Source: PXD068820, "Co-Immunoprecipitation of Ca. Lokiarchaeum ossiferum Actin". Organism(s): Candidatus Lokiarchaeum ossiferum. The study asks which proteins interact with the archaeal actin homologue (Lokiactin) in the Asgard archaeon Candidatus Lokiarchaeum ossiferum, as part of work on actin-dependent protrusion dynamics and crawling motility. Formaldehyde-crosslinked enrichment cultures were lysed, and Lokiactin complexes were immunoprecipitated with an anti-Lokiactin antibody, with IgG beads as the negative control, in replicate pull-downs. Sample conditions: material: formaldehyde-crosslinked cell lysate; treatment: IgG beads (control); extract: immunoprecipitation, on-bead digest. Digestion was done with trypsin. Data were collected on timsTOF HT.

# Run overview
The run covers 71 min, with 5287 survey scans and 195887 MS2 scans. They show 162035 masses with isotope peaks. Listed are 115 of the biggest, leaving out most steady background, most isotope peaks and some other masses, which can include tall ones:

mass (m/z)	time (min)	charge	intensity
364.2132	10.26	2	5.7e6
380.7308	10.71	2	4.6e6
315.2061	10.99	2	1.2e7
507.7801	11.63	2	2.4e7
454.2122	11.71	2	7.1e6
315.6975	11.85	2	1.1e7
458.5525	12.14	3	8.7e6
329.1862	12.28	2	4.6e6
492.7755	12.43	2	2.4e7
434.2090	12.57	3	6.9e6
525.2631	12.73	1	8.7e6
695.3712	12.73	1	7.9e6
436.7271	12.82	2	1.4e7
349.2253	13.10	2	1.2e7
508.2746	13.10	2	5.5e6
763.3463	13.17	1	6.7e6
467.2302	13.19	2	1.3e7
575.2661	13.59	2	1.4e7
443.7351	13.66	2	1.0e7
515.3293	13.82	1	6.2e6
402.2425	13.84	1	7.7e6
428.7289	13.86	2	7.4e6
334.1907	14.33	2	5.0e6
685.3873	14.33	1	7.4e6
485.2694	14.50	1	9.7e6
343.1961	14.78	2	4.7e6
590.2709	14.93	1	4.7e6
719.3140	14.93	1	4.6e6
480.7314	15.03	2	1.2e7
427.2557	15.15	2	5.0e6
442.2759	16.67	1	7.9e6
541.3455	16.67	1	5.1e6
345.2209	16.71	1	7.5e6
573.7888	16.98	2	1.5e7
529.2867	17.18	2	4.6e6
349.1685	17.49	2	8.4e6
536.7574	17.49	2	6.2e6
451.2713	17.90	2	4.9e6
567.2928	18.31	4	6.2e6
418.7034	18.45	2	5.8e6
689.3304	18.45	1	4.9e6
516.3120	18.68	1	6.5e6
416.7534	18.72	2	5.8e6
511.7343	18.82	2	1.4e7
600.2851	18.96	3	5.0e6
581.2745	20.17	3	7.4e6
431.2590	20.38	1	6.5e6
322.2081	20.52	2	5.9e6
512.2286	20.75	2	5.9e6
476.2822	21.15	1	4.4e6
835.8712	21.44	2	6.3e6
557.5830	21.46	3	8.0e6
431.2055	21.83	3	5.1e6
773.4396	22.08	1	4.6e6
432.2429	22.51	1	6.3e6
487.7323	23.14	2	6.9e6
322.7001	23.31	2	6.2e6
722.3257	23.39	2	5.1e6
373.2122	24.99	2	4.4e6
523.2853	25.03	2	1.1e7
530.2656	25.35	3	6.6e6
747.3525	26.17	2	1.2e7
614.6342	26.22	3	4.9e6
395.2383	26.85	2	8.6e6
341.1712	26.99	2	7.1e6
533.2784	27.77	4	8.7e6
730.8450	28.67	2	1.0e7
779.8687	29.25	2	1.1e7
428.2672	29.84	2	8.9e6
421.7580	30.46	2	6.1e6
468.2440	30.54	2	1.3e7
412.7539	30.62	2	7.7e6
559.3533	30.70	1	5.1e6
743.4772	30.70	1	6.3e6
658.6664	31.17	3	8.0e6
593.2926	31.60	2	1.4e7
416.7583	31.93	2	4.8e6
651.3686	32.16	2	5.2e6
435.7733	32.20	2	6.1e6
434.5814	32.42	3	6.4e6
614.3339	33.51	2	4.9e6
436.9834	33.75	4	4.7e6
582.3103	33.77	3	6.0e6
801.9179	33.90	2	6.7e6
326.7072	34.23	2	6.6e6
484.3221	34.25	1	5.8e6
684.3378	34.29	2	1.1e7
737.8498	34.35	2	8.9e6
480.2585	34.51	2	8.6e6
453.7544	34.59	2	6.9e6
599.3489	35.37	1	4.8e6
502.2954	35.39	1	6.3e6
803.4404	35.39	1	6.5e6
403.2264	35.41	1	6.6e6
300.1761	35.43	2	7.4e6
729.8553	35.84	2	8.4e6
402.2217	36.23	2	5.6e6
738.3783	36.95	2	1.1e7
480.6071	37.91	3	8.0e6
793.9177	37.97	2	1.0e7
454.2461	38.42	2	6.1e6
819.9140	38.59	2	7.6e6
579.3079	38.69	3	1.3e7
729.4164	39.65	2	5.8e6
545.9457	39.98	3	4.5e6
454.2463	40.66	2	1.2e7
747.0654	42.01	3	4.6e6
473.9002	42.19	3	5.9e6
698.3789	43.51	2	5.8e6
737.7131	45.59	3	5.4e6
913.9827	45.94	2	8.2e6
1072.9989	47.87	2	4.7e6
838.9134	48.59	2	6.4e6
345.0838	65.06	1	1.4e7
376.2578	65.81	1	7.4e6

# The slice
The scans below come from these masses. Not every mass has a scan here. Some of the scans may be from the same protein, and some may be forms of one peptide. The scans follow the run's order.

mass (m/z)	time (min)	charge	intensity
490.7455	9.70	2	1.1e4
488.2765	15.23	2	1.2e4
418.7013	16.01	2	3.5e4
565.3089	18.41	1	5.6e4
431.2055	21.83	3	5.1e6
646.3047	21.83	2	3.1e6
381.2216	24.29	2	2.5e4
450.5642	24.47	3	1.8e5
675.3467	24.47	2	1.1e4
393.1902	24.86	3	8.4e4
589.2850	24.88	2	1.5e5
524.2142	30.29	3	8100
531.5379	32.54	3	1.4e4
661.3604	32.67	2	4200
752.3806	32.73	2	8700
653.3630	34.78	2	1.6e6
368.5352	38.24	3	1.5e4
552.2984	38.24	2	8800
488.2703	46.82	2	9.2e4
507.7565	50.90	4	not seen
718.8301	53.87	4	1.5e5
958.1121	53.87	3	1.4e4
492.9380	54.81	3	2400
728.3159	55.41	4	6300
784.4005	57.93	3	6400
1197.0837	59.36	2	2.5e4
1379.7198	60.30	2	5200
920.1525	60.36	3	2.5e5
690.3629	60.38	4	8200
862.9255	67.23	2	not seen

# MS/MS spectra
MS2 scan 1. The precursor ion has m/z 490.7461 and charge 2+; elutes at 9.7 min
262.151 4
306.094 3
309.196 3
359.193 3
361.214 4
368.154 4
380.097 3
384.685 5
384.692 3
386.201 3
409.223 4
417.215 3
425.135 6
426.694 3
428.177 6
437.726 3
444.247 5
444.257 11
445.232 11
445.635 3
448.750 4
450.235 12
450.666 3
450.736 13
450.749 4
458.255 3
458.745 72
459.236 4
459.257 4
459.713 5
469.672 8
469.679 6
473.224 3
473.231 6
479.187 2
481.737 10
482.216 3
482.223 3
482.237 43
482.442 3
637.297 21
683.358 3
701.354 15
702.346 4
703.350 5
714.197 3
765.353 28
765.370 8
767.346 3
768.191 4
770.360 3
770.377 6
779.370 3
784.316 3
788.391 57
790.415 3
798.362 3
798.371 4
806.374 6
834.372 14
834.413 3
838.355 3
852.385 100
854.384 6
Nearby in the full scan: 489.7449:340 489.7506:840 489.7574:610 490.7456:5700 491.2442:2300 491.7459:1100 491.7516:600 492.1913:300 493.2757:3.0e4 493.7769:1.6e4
First choice: KSGAEM[Oxidation]VSR
Estimated probability: 0.99
Other possibilities: none in contention
Protein: Archaeal histone A (NEF87_003109, A0ABY6HTI7)
Peak identities: 262.151 -> y2 | 361.214 -> y3 | 426.694 -> y8 2+ | 444.257 -> y4-CH4SO | 458.745 -> p-CH4SO 2+ | 473.231 -> b5 | 481.737 -> p-H2O 2+ | 482.237 -> p-NH3 2+ | 637.297 -> y5 | 701.354 -> y7-CH4SO | 765.353 -> y7 | 788.391 -> y8-CH4SO | 806.374 -> b8 | 834.372 -> y8-H2O | 852.385 -> y8

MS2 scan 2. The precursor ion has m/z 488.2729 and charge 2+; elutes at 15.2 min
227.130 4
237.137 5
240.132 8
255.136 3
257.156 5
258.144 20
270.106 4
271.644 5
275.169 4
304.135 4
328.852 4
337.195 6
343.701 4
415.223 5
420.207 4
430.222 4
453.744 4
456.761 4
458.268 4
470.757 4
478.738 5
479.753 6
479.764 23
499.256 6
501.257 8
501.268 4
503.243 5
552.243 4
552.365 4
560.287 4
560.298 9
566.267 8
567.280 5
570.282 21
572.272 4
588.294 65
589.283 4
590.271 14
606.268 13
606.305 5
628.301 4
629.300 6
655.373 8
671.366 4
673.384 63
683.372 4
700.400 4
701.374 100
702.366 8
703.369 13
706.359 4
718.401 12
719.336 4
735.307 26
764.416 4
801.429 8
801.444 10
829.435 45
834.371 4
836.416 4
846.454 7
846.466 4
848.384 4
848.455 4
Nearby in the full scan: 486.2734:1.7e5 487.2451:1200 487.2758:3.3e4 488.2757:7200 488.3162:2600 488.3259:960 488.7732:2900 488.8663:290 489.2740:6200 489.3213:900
First choice: LRC[Carbamidomethyl]ASIQK
Estimated probability: 0.80
Other possibilities: none in contention
Protein: Albumin (ALB, P02769, Bos taurus), a common contaminant, if the peptide is right
Peak identities: 258.144 -> y2-NH3 | 275.169 -> y2 | 415.223 -> b7 2+ | 430.222 -> b3 | 458.268 -> y4-NH3 | 479.764 -> p-NH3 2+ | 501.257 -> b4 | 560.298 -> a5 | 570.282 -> b5-H2O | 588.294 -> b5 | 673.384 -> a6 | 683.372 -> b6-H2O | 701.374 -> b6 | 706.359 -> y6 | 801.444 -> a7 | 829.435 -> b7

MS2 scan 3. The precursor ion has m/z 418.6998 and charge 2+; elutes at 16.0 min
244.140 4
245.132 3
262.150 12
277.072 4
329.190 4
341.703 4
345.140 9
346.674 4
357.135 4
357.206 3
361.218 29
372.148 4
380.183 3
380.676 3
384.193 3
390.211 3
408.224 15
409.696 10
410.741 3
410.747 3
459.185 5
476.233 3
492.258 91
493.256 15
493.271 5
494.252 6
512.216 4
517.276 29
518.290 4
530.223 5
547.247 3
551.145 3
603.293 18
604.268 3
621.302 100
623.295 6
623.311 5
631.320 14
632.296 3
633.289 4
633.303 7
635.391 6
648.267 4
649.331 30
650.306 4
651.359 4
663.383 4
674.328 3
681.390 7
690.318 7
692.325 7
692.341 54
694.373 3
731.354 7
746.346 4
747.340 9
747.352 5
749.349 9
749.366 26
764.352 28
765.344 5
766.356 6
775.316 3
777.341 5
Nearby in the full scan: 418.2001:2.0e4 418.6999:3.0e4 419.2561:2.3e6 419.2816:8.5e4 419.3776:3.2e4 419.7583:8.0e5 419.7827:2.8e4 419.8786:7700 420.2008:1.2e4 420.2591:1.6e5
First choice: SGAEMVSR
Estimated probability: 0.99
Other possibilities: none in contention
Protein: Archaeal histone A (NEF87_003109, A0ABY6HTI7)
Peak identities: 244.140 -> y2-H2O | 262.150 -> y2 | 345.140 -> b4 | 346.674 -> y6 2+ | 361.218 -> y3 | 409.696 -> p-H2O 2+ | 492.258 -> y4 | 603.293 -> y5-H2O | 604.268 -> y5-NH3 | 621.302 -> y5 | 674.328 -> y6-H2O | 692.341 -> y6 | 731.354 -> y7-H2O | 749.366 -> y7

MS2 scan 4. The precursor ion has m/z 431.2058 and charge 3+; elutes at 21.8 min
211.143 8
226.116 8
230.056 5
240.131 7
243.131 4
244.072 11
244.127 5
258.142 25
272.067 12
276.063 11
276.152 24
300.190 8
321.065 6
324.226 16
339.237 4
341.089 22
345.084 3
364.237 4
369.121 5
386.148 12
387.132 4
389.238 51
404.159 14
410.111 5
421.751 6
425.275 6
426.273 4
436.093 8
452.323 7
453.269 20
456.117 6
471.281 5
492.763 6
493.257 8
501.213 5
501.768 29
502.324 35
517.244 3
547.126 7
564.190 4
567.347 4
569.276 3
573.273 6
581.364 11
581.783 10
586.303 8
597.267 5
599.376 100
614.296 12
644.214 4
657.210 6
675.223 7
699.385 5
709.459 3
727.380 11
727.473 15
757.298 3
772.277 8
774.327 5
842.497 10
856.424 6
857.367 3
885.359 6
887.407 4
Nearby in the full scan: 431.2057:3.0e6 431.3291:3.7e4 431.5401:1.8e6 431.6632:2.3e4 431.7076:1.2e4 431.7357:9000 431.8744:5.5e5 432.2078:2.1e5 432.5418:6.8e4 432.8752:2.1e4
First choice: EC[Carbamidomethyl]C[Carbamidomethyl]DKPLLEK
Estimated probability: 0.99
Other possibilities: none in contention
Protein: Albumin (ALB, P02769, Bos taurus), a common contaminant
Peak identities: 211.143 -> int. PL | 243.131 -> int. LE | 244.127 -> int. DK | 258.142 -> y2-H2O | 272.067 -> b2-H2O | 276.063 -> int. C[Carbamidomethyl]D | 276.152 -> y2 | 300.190 -> y5 2+ | 321.065 -> int. C[Carbamidomethyl]C[Carbamidomethyl] | 324.226 -> int. PLL | 339.237 -> int. KPL | 364.237 -> y6 2+ | 387.132 -> b6-NH3 2+ | 389.238 -> y3 | 404.159 -> int. C[Carbamidomethyl]DK | 421.751 -> y7 2+ | 436.093 -> int. C[Carbamidomethyl]C[Carbamidomethyl]D | 452.323 -> int. KPLL | 453.269 -> int. PLLE | 492.763 -> y8-H2O 2+ | 493.257 -> y8-NH3 2+ | 501.213 -> int. C[Carbamidomethyl]DKP | 501.768 -> y8 2+ | 502.324 -> y4 | 547.126 -> b4-H2O | 564.190 -> int. C[Carbamidomethyl]C[Carbamidomethyl]DK | 573.273 -> y9-NH3 2+ | 581.364 -> y5-H2O | 581.783 -> y9 2+ | 599.376 -> y5 | 675.223 -> b5-H2O | 709.459 -> y6-H2O | 727.473 -> y6 | 772.277 -> b6-H2O | 842.497 -> y7 | 885.359 -> b7-H2O

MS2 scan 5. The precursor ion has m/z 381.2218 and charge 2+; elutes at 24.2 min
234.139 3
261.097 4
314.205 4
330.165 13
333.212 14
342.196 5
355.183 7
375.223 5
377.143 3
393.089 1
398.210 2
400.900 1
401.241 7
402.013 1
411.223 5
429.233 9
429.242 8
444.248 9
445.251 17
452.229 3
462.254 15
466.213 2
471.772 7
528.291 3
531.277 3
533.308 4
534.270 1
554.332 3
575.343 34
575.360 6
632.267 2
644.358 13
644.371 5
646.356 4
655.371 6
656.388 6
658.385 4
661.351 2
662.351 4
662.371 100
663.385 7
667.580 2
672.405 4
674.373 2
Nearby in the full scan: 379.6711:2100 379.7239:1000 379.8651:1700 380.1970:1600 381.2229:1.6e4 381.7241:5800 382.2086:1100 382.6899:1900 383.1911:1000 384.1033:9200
First choice: VSIEVSK
Estimated probability: 0.80
Other possibilities: none in contention
Protein: GTP-binding protein (NEF87_000693, A0ABY6HLM2), if the peptide is right
Peak identities: 330.165 -> int. SIE | 333.212 -> y3 | 401.241 -> a4 | 411.223 -> b4-H2O | 429.233 -> b4 | 444.248 -> y4-H2O | 462.254 -> y4 | 575.343 -> y5 | 644.358 -> y6-H2O | 662.371 -> y6

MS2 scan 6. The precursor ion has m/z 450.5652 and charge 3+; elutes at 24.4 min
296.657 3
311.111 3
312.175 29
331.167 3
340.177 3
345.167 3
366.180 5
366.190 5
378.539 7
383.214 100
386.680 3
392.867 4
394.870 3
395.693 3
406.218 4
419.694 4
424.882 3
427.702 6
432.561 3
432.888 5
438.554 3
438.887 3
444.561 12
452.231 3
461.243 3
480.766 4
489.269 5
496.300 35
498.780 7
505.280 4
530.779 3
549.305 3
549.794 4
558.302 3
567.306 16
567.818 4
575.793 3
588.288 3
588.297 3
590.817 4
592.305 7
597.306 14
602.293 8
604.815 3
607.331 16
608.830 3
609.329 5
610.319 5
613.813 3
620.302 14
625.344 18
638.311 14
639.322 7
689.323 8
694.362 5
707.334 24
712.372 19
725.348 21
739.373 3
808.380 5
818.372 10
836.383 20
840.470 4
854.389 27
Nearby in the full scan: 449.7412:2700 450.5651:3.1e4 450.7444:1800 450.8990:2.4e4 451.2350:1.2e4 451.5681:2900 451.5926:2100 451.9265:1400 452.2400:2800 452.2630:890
First choice: RDTHKSEIAHR
Estimated probability: 0.90
Other possibilities: none in contention
Protein: Albumin (ALB, P02769, Bos taurus), a common contaminant
Peak identities: 312.175 -> y2 | 366.190 -> y3-NH3 | 383.214 -> y3 | 427.702 -> b7 2+ | 444.561 -> p-H2O 3+ | 489.269 -> y8 2+ | 496.300 -> y4 | 530.779 -> y9-H2O 2+ | 588.297 -> b10 2+ | 597.306 -> y10 2+ | 607.331 -> y5-H2O | 625.344 -> y5 | 694.362 -> y6-H2O | 712.372 -> y6 | 840.470 -> y7

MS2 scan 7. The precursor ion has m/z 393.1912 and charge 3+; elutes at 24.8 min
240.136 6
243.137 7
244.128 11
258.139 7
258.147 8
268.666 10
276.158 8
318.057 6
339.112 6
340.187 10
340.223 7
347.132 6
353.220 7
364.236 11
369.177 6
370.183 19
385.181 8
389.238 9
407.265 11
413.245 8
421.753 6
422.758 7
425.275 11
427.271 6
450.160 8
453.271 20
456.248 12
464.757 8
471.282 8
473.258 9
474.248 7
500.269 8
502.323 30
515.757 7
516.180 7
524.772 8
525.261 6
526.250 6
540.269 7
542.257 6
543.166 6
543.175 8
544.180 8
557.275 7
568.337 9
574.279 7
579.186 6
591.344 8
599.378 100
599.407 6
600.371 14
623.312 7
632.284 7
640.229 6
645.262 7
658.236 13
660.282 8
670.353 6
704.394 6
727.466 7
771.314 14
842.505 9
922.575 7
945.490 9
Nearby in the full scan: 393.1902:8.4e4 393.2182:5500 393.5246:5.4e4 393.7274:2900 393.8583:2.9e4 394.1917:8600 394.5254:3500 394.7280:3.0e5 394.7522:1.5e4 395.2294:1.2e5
Relative to scan 4, this peptide measures about 114.04 Da lighter. The peaks in common include scan 4's y2, y3, y4, y5, y6, y6 2+, y7 and y7 2+. Shifted by that mass, divided by the ion's charge: scan 4's y9 2+ to 524.772.
First choice: ECCDKPLLEK
Estimated probability: 0.99
Other possibilities: none in contention
Protein: Albumin (ALB, P02769, Bos taurus), a common contaminant
Peak identities: 244.128 -> int. DK | 258.147 -> y2-H2O | 276.158 -> y2 | 318.057 -> b3-H2O | 364.236 -> y6 2+ | 389.238 -> y3 | 413.245 -> y7-NH3 2+ | 421.753 -> y7 2+ | 453.271 -> int. PLLE | 473.258 -> y8 2+ | 502.323 -> y4 | 515.757 -> y9-H2O 2+ | 524.772 -> y9 2+ | 579.186 -> b5 | 599.378 -> y5 | 658.236 -> b6-H2O | 727.466 -> y6 | 771.314 -> b7-H2O | 842.505 -> y7 | 945.490 -> y8

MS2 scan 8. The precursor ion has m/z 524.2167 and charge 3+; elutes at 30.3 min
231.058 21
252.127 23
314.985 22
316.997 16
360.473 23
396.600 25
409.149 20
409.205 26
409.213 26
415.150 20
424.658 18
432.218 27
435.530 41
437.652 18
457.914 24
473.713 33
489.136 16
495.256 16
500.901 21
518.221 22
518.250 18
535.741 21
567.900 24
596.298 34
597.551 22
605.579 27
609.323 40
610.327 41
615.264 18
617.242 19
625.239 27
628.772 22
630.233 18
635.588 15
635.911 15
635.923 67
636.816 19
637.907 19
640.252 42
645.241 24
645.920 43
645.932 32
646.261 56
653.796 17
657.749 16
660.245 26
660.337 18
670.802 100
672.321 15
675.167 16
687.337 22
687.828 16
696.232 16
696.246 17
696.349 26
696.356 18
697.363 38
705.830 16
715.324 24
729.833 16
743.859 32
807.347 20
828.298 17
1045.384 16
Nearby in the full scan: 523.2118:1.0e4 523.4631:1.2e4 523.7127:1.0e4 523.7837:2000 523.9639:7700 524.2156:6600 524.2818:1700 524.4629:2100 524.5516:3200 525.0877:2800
First choice: no reliable match

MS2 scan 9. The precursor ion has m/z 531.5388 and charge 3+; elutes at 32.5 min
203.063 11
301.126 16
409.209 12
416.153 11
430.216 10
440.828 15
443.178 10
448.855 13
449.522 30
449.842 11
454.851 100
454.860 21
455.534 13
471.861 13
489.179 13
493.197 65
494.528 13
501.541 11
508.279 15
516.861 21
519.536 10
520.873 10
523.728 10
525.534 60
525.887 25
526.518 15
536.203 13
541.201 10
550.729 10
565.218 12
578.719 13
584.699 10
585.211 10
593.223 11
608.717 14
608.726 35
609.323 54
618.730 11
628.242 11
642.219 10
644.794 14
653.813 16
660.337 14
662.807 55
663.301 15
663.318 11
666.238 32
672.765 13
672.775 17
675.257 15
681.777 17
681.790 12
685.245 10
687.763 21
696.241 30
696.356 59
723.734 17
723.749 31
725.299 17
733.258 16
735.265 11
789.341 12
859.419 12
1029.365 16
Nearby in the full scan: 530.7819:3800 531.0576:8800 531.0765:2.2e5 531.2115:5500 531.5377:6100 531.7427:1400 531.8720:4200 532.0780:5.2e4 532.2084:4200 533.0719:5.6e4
First choice: DDPHAC[Carbamidomethyl]YSTVFDK with a calcium ion in place of two protons (+37.947 Da) (unlocalised)
Estimated probability: 0.90
Other possibilities: none in contention
Protein: Albumin (ALB, P02769, Bos taurus), a common contaminant
Peak identities: 409.209 -> y3 | 430.216 -> y7 2+ | 508.279 -> y4 | 525.534 -> p-H2O 3+ | 609.323 -> y5 | 662.807 -> y11 2+ | 666.238 -> b11 2+ | 696.356 -> y6 | 723.749 -> b12 2+ | 859.419 -> y7

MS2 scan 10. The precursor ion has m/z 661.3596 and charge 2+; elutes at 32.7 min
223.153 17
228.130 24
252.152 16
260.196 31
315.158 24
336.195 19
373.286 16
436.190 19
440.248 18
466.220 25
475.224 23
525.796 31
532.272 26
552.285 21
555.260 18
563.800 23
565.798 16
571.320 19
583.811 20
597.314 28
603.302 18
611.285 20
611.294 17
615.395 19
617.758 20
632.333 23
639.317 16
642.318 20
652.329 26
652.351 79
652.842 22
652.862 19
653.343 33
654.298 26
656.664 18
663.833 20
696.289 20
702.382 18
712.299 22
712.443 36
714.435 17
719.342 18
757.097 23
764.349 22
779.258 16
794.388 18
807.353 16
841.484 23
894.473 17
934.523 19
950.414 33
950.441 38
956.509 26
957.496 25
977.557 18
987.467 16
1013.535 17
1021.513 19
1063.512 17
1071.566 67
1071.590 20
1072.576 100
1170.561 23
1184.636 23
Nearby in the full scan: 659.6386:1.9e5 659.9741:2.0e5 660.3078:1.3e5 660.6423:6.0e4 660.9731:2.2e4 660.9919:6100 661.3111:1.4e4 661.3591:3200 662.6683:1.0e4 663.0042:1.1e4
First choice: no reliable match

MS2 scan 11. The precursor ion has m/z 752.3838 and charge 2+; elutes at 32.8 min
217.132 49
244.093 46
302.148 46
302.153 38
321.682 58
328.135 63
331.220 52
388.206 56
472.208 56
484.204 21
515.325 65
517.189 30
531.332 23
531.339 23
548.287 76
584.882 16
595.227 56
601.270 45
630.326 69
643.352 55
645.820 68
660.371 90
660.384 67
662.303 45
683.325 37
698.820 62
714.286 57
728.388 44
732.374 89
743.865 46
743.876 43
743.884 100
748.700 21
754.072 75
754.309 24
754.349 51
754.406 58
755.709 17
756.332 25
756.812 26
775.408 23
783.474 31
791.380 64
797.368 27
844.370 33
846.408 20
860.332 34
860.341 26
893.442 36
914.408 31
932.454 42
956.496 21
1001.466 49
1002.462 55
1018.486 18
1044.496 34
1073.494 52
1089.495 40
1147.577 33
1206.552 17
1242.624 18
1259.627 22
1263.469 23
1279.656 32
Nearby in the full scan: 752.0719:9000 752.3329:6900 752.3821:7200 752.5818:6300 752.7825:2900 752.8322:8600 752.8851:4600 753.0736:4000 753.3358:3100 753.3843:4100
First choice: MLGIANEDESIRR
Estimated probability: 0.99
Other possibilities: none in contention
Protein: GTP-binding protein (NEF87_000693, A0ABY6HLM2)
Peak identities: 302.153 -> b3 | 331.220 -> y2 | 388.206 -> y6 2+ | 531.339 -> y4 | 630.326 -> y11 2+ | 643.352 -> y5-NH3 | 660.384 -> y5 | 743.865 -> p-NH3 2+ | 775.408 -> y6 | 844.370 -> b8 | 1001.466 -> y8-NH3 | 1002.462 -> y8-NH3 isotope | 1018.486 -> y8 | 1242.624 -> y11-NH3 | 1259.627 -> y11

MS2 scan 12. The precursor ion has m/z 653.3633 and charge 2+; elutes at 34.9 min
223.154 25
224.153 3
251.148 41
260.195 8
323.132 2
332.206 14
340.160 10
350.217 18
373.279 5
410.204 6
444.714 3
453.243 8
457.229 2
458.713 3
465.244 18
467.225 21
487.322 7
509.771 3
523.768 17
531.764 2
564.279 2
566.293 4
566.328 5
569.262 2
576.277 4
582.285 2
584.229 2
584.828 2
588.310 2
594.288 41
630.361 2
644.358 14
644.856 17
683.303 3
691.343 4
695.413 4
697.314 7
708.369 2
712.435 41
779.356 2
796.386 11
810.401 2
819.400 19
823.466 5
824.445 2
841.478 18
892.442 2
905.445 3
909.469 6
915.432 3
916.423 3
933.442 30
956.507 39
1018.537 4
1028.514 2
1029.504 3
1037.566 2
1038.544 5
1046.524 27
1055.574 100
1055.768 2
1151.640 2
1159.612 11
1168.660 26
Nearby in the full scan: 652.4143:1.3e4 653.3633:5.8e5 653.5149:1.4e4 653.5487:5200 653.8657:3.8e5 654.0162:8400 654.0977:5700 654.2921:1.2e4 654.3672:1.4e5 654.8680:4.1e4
First choice: HLVDEPQNLIK
Estimated probability: 0.99
Other possibilities: none in contention
Protein: Albumin (ALB, P02769, Bos taurus), a common contaminant
Peak identities: 223.154 -> a2 | 251.148 -> b2 | 260.195 -> y2 | 332.206 -> b3-H2O | 340.160 -> int. PQN | 350.217 -> b3 | 373.279 -> y3 | 410.204 -> b7 2+ | 453.243 -> int. PQNL | 457.229 -> int. LVDE | 458.713 -> b8-NH3 2+ | 465.244 -> b4 | 467.225 -> b8 2+ | 487.322 -> y4 | 523.768 -> b9 2+ | 566.293 -> a5 | 566.328 -> int. PQNLI | 576.277 -> b5-H2O | 584.828 -> y10 2+ | 594.288 -> b5 | 644.358 -> p-H2O 2+ | 644.856 -> p-NH3 2+ | 691.343 -> b6 | 695.413 -> y6-NH3 | 712.435 -> y6 | 819.400 -> b7 | 823.466 -> y7-H2O | 824.445 -> y7-NH3 | 841.478 -> y7 | 905.445 -> a8 | 915.432 -> b8-H2O | 916.423 -> b8-NH3 | 933.442 -> b8 | 956.507 -> y8 | 1018.537 -> a9 | 1028.514 -> b9-H2O | 1029.504 -> b9-NH3 | 1037.566 -> y9-H2O | 1038.544 -> y9-NH3 | 1046.524 -> b9 | 1055.574 -> y9 | 1151.640 -> y10-NH3 | 1159.612 -> b10 | 1168.660 -> y10

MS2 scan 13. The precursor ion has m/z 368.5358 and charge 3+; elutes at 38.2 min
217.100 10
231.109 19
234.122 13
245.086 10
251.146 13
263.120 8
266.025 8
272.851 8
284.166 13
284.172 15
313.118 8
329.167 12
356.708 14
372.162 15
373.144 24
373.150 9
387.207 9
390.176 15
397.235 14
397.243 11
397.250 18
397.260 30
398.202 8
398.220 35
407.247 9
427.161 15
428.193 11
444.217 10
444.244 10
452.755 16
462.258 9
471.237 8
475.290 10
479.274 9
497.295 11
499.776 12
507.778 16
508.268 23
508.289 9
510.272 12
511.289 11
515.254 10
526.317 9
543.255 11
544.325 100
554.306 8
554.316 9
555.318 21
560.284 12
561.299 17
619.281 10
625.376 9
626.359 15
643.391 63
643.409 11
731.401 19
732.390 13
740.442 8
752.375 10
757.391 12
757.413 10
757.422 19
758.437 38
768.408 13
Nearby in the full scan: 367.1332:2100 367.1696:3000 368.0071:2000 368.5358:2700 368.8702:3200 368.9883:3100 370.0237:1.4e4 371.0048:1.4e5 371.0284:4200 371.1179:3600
First choice: AQFNVFLHK
Estimated probability: 0.99
Other possibilities: none in contention
Protein: GTP-binding protein (NEF87_000693, A0ABY6HLM2)
Peak identities: 284.172 -> y2 | 329.167 -> b3-H2O | 390.176 -> int. QFN | 397.260 -> y3 | 398.220 -> int. FLH | 444.244 -> y7-NH3 2+ | 452.755 -> y7 2+ | 508.268 -> y8-NH3 2+ | 526.317 -> y4-H2O | 543.255 -> b5-NH3 | 544.325 -> y4 | 560.284 -> b5 | 626.359 -> y5-NH3 | 643.391 -> y5 | 757.422 -> y6

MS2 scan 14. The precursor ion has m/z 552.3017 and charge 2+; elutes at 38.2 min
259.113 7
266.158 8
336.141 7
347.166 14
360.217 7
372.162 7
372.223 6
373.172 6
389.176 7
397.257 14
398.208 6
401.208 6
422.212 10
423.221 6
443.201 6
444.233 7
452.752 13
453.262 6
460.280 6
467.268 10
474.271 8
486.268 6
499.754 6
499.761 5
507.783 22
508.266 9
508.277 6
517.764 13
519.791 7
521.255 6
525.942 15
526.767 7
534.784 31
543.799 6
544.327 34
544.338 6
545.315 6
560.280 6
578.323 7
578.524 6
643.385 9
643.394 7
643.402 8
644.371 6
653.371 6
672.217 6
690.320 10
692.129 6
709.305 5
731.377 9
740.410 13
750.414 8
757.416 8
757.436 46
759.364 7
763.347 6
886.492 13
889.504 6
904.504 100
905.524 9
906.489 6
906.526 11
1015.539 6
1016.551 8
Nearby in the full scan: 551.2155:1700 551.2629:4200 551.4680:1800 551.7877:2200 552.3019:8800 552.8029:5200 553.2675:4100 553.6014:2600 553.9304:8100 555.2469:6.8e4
The same neutral mass as scan 13, in a different charge state and at about the same time. Recurring here: scan 13's b5, y3, y4, y5, y6 and y7 2+.
First choice: AQFNVFLHK
Estimated probability: 0.99
Other possibilities: none in contention
Protein: GTP-binding protein (NEF87_000693, A0ABY6HLM2)
Peak identities: 347.166 -> b3 | 397.257 -> y3 | 443.201 -> b4-H2O | 452.752 -> y7 2+ | 474.271 -> int. NVFL | 508.266 -> y8-NH3 2+ | 543.799 -> p-NH3 2+ | 544.327 -> y4 | 560.280 -> b5 | 643.394 -> y5 | 690.320 -> b6-NH3 | 740.410 -> y6-NH3 | 757.436 -> y6 | 904.504 -> y7 | 1015.539 -> y8-NH3

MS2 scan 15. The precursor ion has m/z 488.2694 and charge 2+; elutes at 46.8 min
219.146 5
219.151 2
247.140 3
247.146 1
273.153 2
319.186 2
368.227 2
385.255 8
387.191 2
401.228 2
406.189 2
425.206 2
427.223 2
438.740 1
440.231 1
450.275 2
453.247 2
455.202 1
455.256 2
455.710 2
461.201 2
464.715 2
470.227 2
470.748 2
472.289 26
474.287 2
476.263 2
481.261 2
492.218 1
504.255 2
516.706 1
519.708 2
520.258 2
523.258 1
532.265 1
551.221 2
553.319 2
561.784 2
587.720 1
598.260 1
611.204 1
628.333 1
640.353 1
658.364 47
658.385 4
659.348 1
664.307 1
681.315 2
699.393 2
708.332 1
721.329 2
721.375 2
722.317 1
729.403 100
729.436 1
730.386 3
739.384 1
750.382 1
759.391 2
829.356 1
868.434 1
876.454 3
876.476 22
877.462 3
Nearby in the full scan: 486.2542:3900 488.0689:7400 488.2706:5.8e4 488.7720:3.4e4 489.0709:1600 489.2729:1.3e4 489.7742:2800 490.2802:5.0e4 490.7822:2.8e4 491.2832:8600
First choice: VFAWSPIR
Estimated probability: 0.99
Other possibilities: none in contention
Protein: Archaeal histone A (NEF87_003109, A0ABY6HTI7)
Peak identities: 219.151 -> a2 | 247.146 -> b2 | 368.227 -> y3-NH3 | 385.255 -> y3 | 438.740 -> y7 2+ | 455.256 -> y4-NH3 | 472.289 -> y4 | 476.263 -> a4 | 504.255 -> b4 | 640.353 -> y5-H2O | 658.364 -> y5 | 729.403 -> y6 | 876.476 -> y7

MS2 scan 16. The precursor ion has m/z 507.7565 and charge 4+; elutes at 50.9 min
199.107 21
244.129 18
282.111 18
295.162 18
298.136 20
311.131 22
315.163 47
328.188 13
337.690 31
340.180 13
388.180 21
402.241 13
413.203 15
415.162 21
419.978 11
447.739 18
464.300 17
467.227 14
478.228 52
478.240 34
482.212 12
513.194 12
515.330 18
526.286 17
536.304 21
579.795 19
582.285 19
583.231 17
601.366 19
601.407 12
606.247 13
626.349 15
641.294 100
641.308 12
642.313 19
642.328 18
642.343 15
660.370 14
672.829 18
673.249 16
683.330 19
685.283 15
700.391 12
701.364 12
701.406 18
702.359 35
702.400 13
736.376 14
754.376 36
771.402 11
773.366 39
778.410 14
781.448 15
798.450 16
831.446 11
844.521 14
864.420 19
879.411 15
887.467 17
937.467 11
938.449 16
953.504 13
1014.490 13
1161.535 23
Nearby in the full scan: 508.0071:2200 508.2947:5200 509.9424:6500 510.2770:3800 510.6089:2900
First choice: RHPYFYAPELLYYAN[Ammonia-loss]K
Estimated probability: 0.70
Other possibilities: none in contention
Protein: Albumin (ALB, P02769, Bos taurus), a common contaminant, if the peptide is right
Peak identities: 244.129 -> y2 | 298.136 -> y3-NH3 | 315.163 -> y3 | 478.228 -> y4 | 641.294 -> y5 | 683.330 -> b5-H2O | 701.364 -> b5 | 754.376 -> y6 | 864.420 -> b6 | 1014.490 -> b8-H2O | 1161.535 -> b9

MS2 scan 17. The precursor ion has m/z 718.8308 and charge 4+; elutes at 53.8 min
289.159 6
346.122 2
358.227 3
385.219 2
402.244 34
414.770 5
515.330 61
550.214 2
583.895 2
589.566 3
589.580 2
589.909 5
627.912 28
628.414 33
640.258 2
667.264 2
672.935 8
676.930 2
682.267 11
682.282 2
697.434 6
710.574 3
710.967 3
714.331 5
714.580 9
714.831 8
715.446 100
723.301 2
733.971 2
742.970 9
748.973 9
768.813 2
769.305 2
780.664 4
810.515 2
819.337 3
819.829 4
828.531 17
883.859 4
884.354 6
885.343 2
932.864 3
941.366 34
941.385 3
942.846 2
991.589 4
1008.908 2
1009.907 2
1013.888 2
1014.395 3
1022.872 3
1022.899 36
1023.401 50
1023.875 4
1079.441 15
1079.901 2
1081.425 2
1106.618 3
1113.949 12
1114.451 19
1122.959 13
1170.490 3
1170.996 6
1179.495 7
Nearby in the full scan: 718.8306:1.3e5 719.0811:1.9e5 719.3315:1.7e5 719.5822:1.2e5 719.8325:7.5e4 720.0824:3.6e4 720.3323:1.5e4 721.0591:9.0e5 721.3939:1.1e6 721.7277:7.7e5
First choice: C[Carbamidomethyl]C[Carbamidomethyl]TKPESERMPC[Carbamidomethyl]TEDYLSLILNR
Estimated probability: 0.99
Other possibilities: none in contention
Protein: Albumin (ALB, P02769, Bos taurus), a common contaminant
Peak identities: 289.159 -> y2 | 346.122 -> int. ESE | 358.227 -> y6 2+ | 385.219 -> y3-NH3 | 402.244 -> y3 | 414.770 -> y7 2+ | 515.330 -> y4 | 550.214 -> b4 | 589.566 -> b14 3+ | 627.912 -> b15 3+ | 628.414 -> y5 | 640.258 -> b10 2+ | 682.267 -> b16 3+ | 697.434 -> y6-H2O | 714.331 -> p-H2O 4+ | 714.580 -> p-NH3 4+ | 714.831 -> p-NH3 4+ isotope | 715.446 -> y6 | 748.973 -> b18 3+ | 768.813 -> b12 2+ | 810.515 -> y7-H2O | 819.337 -> b13 2+ | 828.531 -> y7 | 883.859 -> b14 2+ | 884.354 -> b14 2+ isotope | 932.864 -> b15-NH3 2+ | 941.366 -> b15 2+ | 991.589 -> y8 | 1013.888 -> b16-H2O 2+ | 1014.395 -> b16-NH3 2+ | 1022.899 -> b16 2+ | 1023.401 -> b16 2+ isotope | 1079.441 -> b17 2+ | 1106.618 -> y9 | 1113.949 -> b18-H2O 2+ | 1114.451 -> b18-NH3 2+ | 1122.959 -> b18 2+ | 1170.490 -> b19-H2O 2+ | 1170.996 -> b19-NH3 2+ | 1179.495 -> b19 2+

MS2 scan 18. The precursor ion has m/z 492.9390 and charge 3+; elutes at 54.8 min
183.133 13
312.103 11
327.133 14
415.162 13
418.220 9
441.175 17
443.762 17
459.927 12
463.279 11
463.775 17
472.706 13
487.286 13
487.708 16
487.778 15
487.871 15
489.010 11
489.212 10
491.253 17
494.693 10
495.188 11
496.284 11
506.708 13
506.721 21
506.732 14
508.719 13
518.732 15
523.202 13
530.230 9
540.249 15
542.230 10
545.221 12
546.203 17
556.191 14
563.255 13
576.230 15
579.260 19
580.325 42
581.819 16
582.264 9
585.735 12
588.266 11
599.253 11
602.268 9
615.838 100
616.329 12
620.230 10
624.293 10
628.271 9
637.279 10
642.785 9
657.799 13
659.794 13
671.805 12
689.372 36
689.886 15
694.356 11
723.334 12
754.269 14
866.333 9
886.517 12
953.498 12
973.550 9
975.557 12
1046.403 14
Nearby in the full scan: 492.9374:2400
Relative to scan 15, this peptide measures about 501.27 Da heavier. Shifted by that mass, divided by the ion's charge: that scan's y3 to 886.517 (y7 here), y4 to 973.550 (y8 here), y7 2+ to 689.372 (y11 2+ here).
First choice: VFAWSPIRELMK
Estimated probability: 0.90
Other possibilities: none in contention
Protein: Archaeal histone A (NEF87_003109, A0ABY6HTI7)
Peak identities: 443.762 -> y7 2+ | 580.325 -> y9 2+ | 615.838 -> y10 2+ | 689.372 -> y11 2+ | 886.517 -> y7 | 973.550 -> y8

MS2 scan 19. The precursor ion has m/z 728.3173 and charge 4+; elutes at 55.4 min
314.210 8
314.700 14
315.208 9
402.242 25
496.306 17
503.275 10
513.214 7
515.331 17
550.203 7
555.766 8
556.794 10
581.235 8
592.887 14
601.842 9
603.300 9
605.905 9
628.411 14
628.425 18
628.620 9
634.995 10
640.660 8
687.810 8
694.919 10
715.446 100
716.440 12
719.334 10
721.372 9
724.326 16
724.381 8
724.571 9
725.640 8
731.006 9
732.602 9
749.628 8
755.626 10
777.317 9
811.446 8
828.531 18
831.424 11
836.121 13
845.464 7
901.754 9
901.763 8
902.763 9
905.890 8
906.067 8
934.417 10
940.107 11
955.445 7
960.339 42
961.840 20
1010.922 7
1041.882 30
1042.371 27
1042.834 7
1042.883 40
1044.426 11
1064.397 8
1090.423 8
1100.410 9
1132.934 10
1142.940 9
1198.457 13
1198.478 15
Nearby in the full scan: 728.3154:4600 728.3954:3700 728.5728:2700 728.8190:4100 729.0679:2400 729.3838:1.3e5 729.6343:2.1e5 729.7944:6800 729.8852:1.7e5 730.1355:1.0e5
First choice: C[Carbamidomethyl]C[Carbamidomethyl]TKPESERMPC[Carbamidomethyl]TEDYLSLILNR + a calcium ion in place of two protons (+37.947 Da) (site open)
Estimated probability: 0.40
Other possibilities: none in contention
Protein: Albumin (ALB, P02769, Bos taurus), a common contaminant, if the peptide is right
Peak identities: 314.210 -> int. LSL | 402.242 -> y3 | 496.306 -> y8 2+ | 515.331 -> y4 | 550.203 -> b4 | 628.411 -> y5 | 694.919 -> b16 3+ | 715.446 -> y6 | 732.602 -> b17 3+ | 828.531 -> y7 | 960.339 -> b15 2+ | 1041.882 -> b16 2+ | 1132.934 -> b18-H2O 2+ | 1198.478 -> b19 2+

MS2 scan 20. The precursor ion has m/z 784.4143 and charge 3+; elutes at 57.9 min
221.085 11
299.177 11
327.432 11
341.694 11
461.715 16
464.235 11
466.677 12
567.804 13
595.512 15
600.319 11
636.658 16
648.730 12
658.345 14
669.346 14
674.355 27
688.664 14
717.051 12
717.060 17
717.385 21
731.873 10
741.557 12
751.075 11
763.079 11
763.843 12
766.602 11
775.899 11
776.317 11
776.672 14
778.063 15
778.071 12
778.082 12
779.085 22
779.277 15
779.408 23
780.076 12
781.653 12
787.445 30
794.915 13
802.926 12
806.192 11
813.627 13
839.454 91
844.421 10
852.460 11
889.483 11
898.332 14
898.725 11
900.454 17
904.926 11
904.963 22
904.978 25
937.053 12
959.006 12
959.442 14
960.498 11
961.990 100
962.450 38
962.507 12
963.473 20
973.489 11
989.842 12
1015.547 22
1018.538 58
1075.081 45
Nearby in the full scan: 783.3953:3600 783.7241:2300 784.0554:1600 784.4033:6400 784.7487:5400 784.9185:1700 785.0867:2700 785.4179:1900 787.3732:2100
First choice: TTLLNMIGGIDHPTTGNIIVDR
Estimated probability: 0.90
Other possibilities: none in contention
Protein: ABC transporter ATP-binding protein (NEF87_002118, A0ABY6HQQ0)
Peak identities: 669.346 -> y12 2+ | 674.355 -> b6 | 717.051 -> y20 3+ | 717.385 -> y13-NH3 2+ | 787.445 -> b7 | 839.454 -> y16 2+ | 904.963 -> y17 2+ | 961.990 -> y18 2+ | 1018.538 -> y19 2+ | 1075.081 -> y20 2+

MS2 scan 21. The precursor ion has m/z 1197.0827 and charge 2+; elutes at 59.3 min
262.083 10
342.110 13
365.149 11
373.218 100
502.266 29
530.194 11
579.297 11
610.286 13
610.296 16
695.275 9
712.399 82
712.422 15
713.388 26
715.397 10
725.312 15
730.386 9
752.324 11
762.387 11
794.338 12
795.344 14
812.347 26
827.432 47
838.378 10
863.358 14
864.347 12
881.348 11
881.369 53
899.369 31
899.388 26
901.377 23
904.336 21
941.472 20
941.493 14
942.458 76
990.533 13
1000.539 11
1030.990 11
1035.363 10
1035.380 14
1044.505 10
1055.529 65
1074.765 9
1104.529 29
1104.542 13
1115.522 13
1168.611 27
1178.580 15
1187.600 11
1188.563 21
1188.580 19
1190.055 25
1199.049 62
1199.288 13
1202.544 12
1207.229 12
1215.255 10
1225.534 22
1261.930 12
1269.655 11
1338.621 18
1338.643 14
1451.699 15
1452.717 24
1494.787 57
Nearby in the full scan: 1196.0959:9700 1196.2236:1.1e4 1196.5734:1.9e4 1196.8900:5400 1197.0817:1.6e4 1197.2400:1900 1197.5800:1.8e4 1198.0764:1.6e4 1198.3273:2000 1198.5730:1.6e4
First choice: SVFFEDSSPQTLIDDPLEPTR
Estimated probability: 0.99
Other possibilities: none in contention
Protein: GTP-binding protein (NEF87_000693, A0ABY6HLM2)
Peak identities: 373.218 -> y3 | 502.266 -> y4 | 610.286 -> b5 | 712.399 -> y6 | 725.312 -> b6 | 794.338 -> b7-H2O | 812.347 -> b7 | 827.432 -> y7 | 881.369 -> b8-H2O | 899.388 -> b8 | 942.458 -> y8 | 1055.529 -> y9 | 1168.611 -> y10 | 1188.563 -> p-NH3 2+ | 1225.534 -> b11 | 1269.655 -> y11 | 1338.621 -> b12 | 1451.699 -> b13 | 1494.787 -> y13

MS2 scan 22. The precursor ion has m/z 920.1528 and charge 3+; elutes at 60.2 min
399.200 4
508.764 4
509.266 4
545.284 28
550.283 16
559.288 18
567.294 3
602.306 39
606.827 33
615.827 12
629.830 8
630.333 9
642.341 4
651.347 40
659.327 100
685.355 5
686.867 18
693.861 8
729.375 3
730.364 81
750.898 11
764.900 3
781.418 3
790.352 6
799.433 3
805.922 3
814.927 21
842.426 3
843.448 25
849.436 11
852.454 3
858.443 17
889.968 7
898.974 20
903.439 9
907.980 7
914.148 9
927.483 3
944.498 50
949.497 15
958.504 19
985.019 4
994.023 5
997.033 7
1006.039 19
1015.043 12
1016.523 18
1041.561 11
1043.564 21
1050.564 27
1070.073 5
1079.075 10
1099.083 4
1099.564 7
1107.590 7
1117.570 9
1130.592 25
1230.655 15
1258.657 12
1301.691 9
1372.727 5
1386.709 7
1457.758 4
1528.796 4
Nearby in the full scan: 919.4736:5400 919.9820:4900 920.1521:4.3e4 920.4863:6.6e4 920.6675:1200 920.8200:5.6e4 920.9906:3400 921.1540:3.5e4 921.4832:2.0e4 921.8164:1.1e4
First choice: RMPLVQEYIQQFGIDPNRVWLR
Estimated probability: 0.90
Other possibilities: none in contention
Protein: F420-non-reducing hydrogenase iron-sulfur subunit D (NEF87_000186, A0ABY6HK55)
Peak identities: 509.266 -> b8 2+ | 629.830 -> b10 2+ | 630.333 -> b10 2+ isotope | 685.355 -> b11-NH3 2+ | 686.867 -> y11 2+ | 693.861 -> b11 2+ | 750.898 -> y12 2+ | 805.922 -> y13-H2O 2+ | 814.927 -> y13 2+ | 843.448 -> b14-H2O 2+ | 852.454 -> b14 2+ | 914.148 -> p-H2O 3+ | 944.498 -> y15-NH3 2+ | 949.497 -> b16-H2O 2+ | 958.504 -> b16 2+ | 1130.592 -> b9 | 1230.655 -> a10 | 1258.657 -> b10 | 1301.691 -> y21 2+ | 1372.727 -> y11 | 1386.709 -> b11

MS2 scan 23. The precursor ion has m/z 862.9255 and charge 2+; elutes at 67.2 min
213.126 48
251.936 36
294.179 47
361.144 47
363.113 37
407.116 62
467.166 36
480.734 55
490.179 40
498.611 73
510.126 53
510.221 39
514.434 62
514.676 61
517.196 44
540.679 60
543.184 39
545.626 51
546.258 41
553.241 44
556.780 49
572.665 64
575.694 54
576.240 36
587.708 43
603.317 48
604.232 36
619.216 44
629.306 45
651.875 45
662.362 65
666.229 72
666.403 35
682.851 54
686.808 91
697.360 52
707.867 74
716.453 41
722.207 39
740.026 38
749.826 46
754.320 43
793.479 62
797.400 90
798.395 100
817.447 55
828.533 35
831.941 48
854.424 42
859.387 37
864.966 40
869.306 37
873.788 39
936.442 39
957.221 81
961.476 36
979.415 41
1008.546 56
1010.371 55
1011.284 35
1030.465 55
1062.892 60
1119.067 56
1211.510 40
First choice: MPC[Carbamidomethyl]TEDYLSLILNR
Estimated probability: 0.90
Other possibilities: none in contention
Protein: Albumin (ALB, P02769, Bos taurus), a common contaminant
Peak identities: 490.179 -> b4 | 619.216 -> b5 | 797.400 -> y13 2+ | 828.533 -> y7 | 854.424 -> p-NH3 2+

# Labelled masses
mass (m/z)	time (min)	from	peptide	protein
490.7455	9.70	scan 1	KSGAEM[Oxidation]VSR	Archaeal histone A (A0ABY6HTI7)
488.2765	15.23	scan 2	LRC[Carbamidomethyl]ASIQK (uncertain)	ALB of Bos taurus, a contaminant, if the peptide is right
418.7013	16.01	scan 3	SGAEMVSR	Archaeal histone A (A0ABY6HTI7)
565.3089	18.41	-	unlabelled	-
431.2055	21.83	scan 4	EC[Carbamidomethyl]C[Carbamidomethyl]DKPLLEK	ALB of Bos taurus, a contaminant
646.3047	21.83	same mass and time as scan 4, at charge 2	EC[Carbamidomethyl]C[Carbamidomethyl]DKPLLEK	ALB of Bos taurus, a contaminant
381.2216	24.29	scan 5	VSIEVSK (uncertain)	GTP-binding protein (A0ABY6HLM2), if the peptide is right
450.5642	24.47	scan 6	RDTHKSEIAHR	ALB of Bos taurus, a contaminant
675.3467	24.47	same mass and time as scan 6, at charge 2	RDTHKSEIAHR	ALB of Bos taurus, a contaminant
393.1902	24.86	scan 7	ECCDKPLLEK	ALB of Bos taurus, a contaminant
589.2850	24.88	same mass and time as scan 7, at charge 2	ECCDKPLLEK	ALB of Bos taurus, a contaminant
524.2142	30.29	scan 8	unlabelled	-
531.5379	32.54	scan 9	DDPHAC[Carbamidomethyl]YSTVFDK plus a calcium ion in place of two protons (+37.947 Da), site not determined	ALB of Bos taurus, a contaminant
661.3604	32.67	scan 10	unlabelled	-
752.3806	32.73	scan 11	MLGIANEDESIRR	GTP-binding protein (A0ABY6HLM2)
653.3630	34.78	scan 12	HLVDEPQNLIK	ALB of Bos taurus, a contaminant
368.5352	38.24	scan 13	AQFNVFLHK	GTP-binding protein (A0ABY6HLM2)
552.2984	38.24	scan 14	AQFNVFLHK	GTP-binding protein (A0ABY6HLM2)
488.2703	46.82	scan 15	VFAWSPIR	Archaeal histone A (A0ABY6HTI7)
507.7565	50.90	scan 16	RHPYFYAPELLYYAN[Ammonia-loss]K (uncertain)	ALB of Bos taurus, a contaminant, if the peptide is right
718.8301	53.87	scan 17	C[Carbamidomethyl]C[Carbamidomethyl]TKPESERMPC[Carbamidomethyl]TEDYLSLILNR	ALB of Bos taurus, a contaminant
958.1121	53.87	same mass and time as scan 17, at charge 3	C[Carbamidomethyl]C[Carbamidomethyl]TKPESERMPC[Carbamidomethyl]TEDYLSLILNR	ALB of Bos taurus, a contaminant
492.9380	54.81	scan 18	VFAWSPIRELMK	Archaeal histone A (A0ABY6HTI7)
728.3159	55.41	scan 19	C[Carbamidomethyl]C[Carbamidomethyl]TKPESERMPC[Carbamidomethyl]TEDYLSLILNR plus a calcium ion in place of two protons (+37.947 Da), site not determined (only a guess)	ALB of Bos taurus, a contaminant, if the peptide is right
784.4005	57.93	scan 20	TTLLNMIGGIDHPTTGNIIVDR	ABC transporter ATP-binding protein (A0ABY6HQQ0)
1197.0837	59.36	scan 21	SVFFEDSSPQTLIDDPLEPTR	GTP-binding protein (A0ABY6HLM2)
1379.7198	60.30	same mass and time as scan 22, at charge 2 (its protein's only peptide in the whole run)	RMPLVQEYIQQFGIDPNRVWLR	F420-non-reducing hydrogenase iron-sulfur subunit D (A0ABY6HK55) (rests on one peptide)
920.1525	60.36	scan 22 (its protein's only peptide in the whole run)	RMPLVQEYIQQFGIDPNRVWLR	F420-non-reducing hydrogenase iron-sulfur subunit D (A0ABY6HK55) (rests on one peptide)
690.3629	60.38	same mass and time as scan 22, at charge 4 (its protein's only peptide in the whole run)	RMPLVQEYIQQFGIDPNRVWLR	F420-non-reducing hydrogenase iron-sulfur subunit D (A0ABY6HK55) (rests on one peptide)
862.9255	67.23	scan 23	MPC[Carbamidomethyl]TEDYLSLILNR	ALB of Bos taurus, a contaminant

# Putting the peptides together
- Scans 1, 3, 15 and 18: 4 peptides of Archaeal histone A (NEF87_003109, A0ABY6HTI7). These scans cover residues 3-23 of its 69 residues.
- Scans 4, 6, 7, 9, 12, 17 and 23: 6 peptides of Albumin (ALB, P02769, Bos taurus), a common contaminant. These scans cover residues 24-34, 300-309, 387-399, 402-412 and 460-482 of its 607 residues. Scans 2, 16 and 19 may belong here too.
- Scans 11, 13, 14 and 21: 3 peptides of GTP-binding protein (NEF87_000693, A0ABY6HLM2). These scans cover residues 36-48, 64-84 and 160-168 of its 245 residues. Scan 5 may belong here too.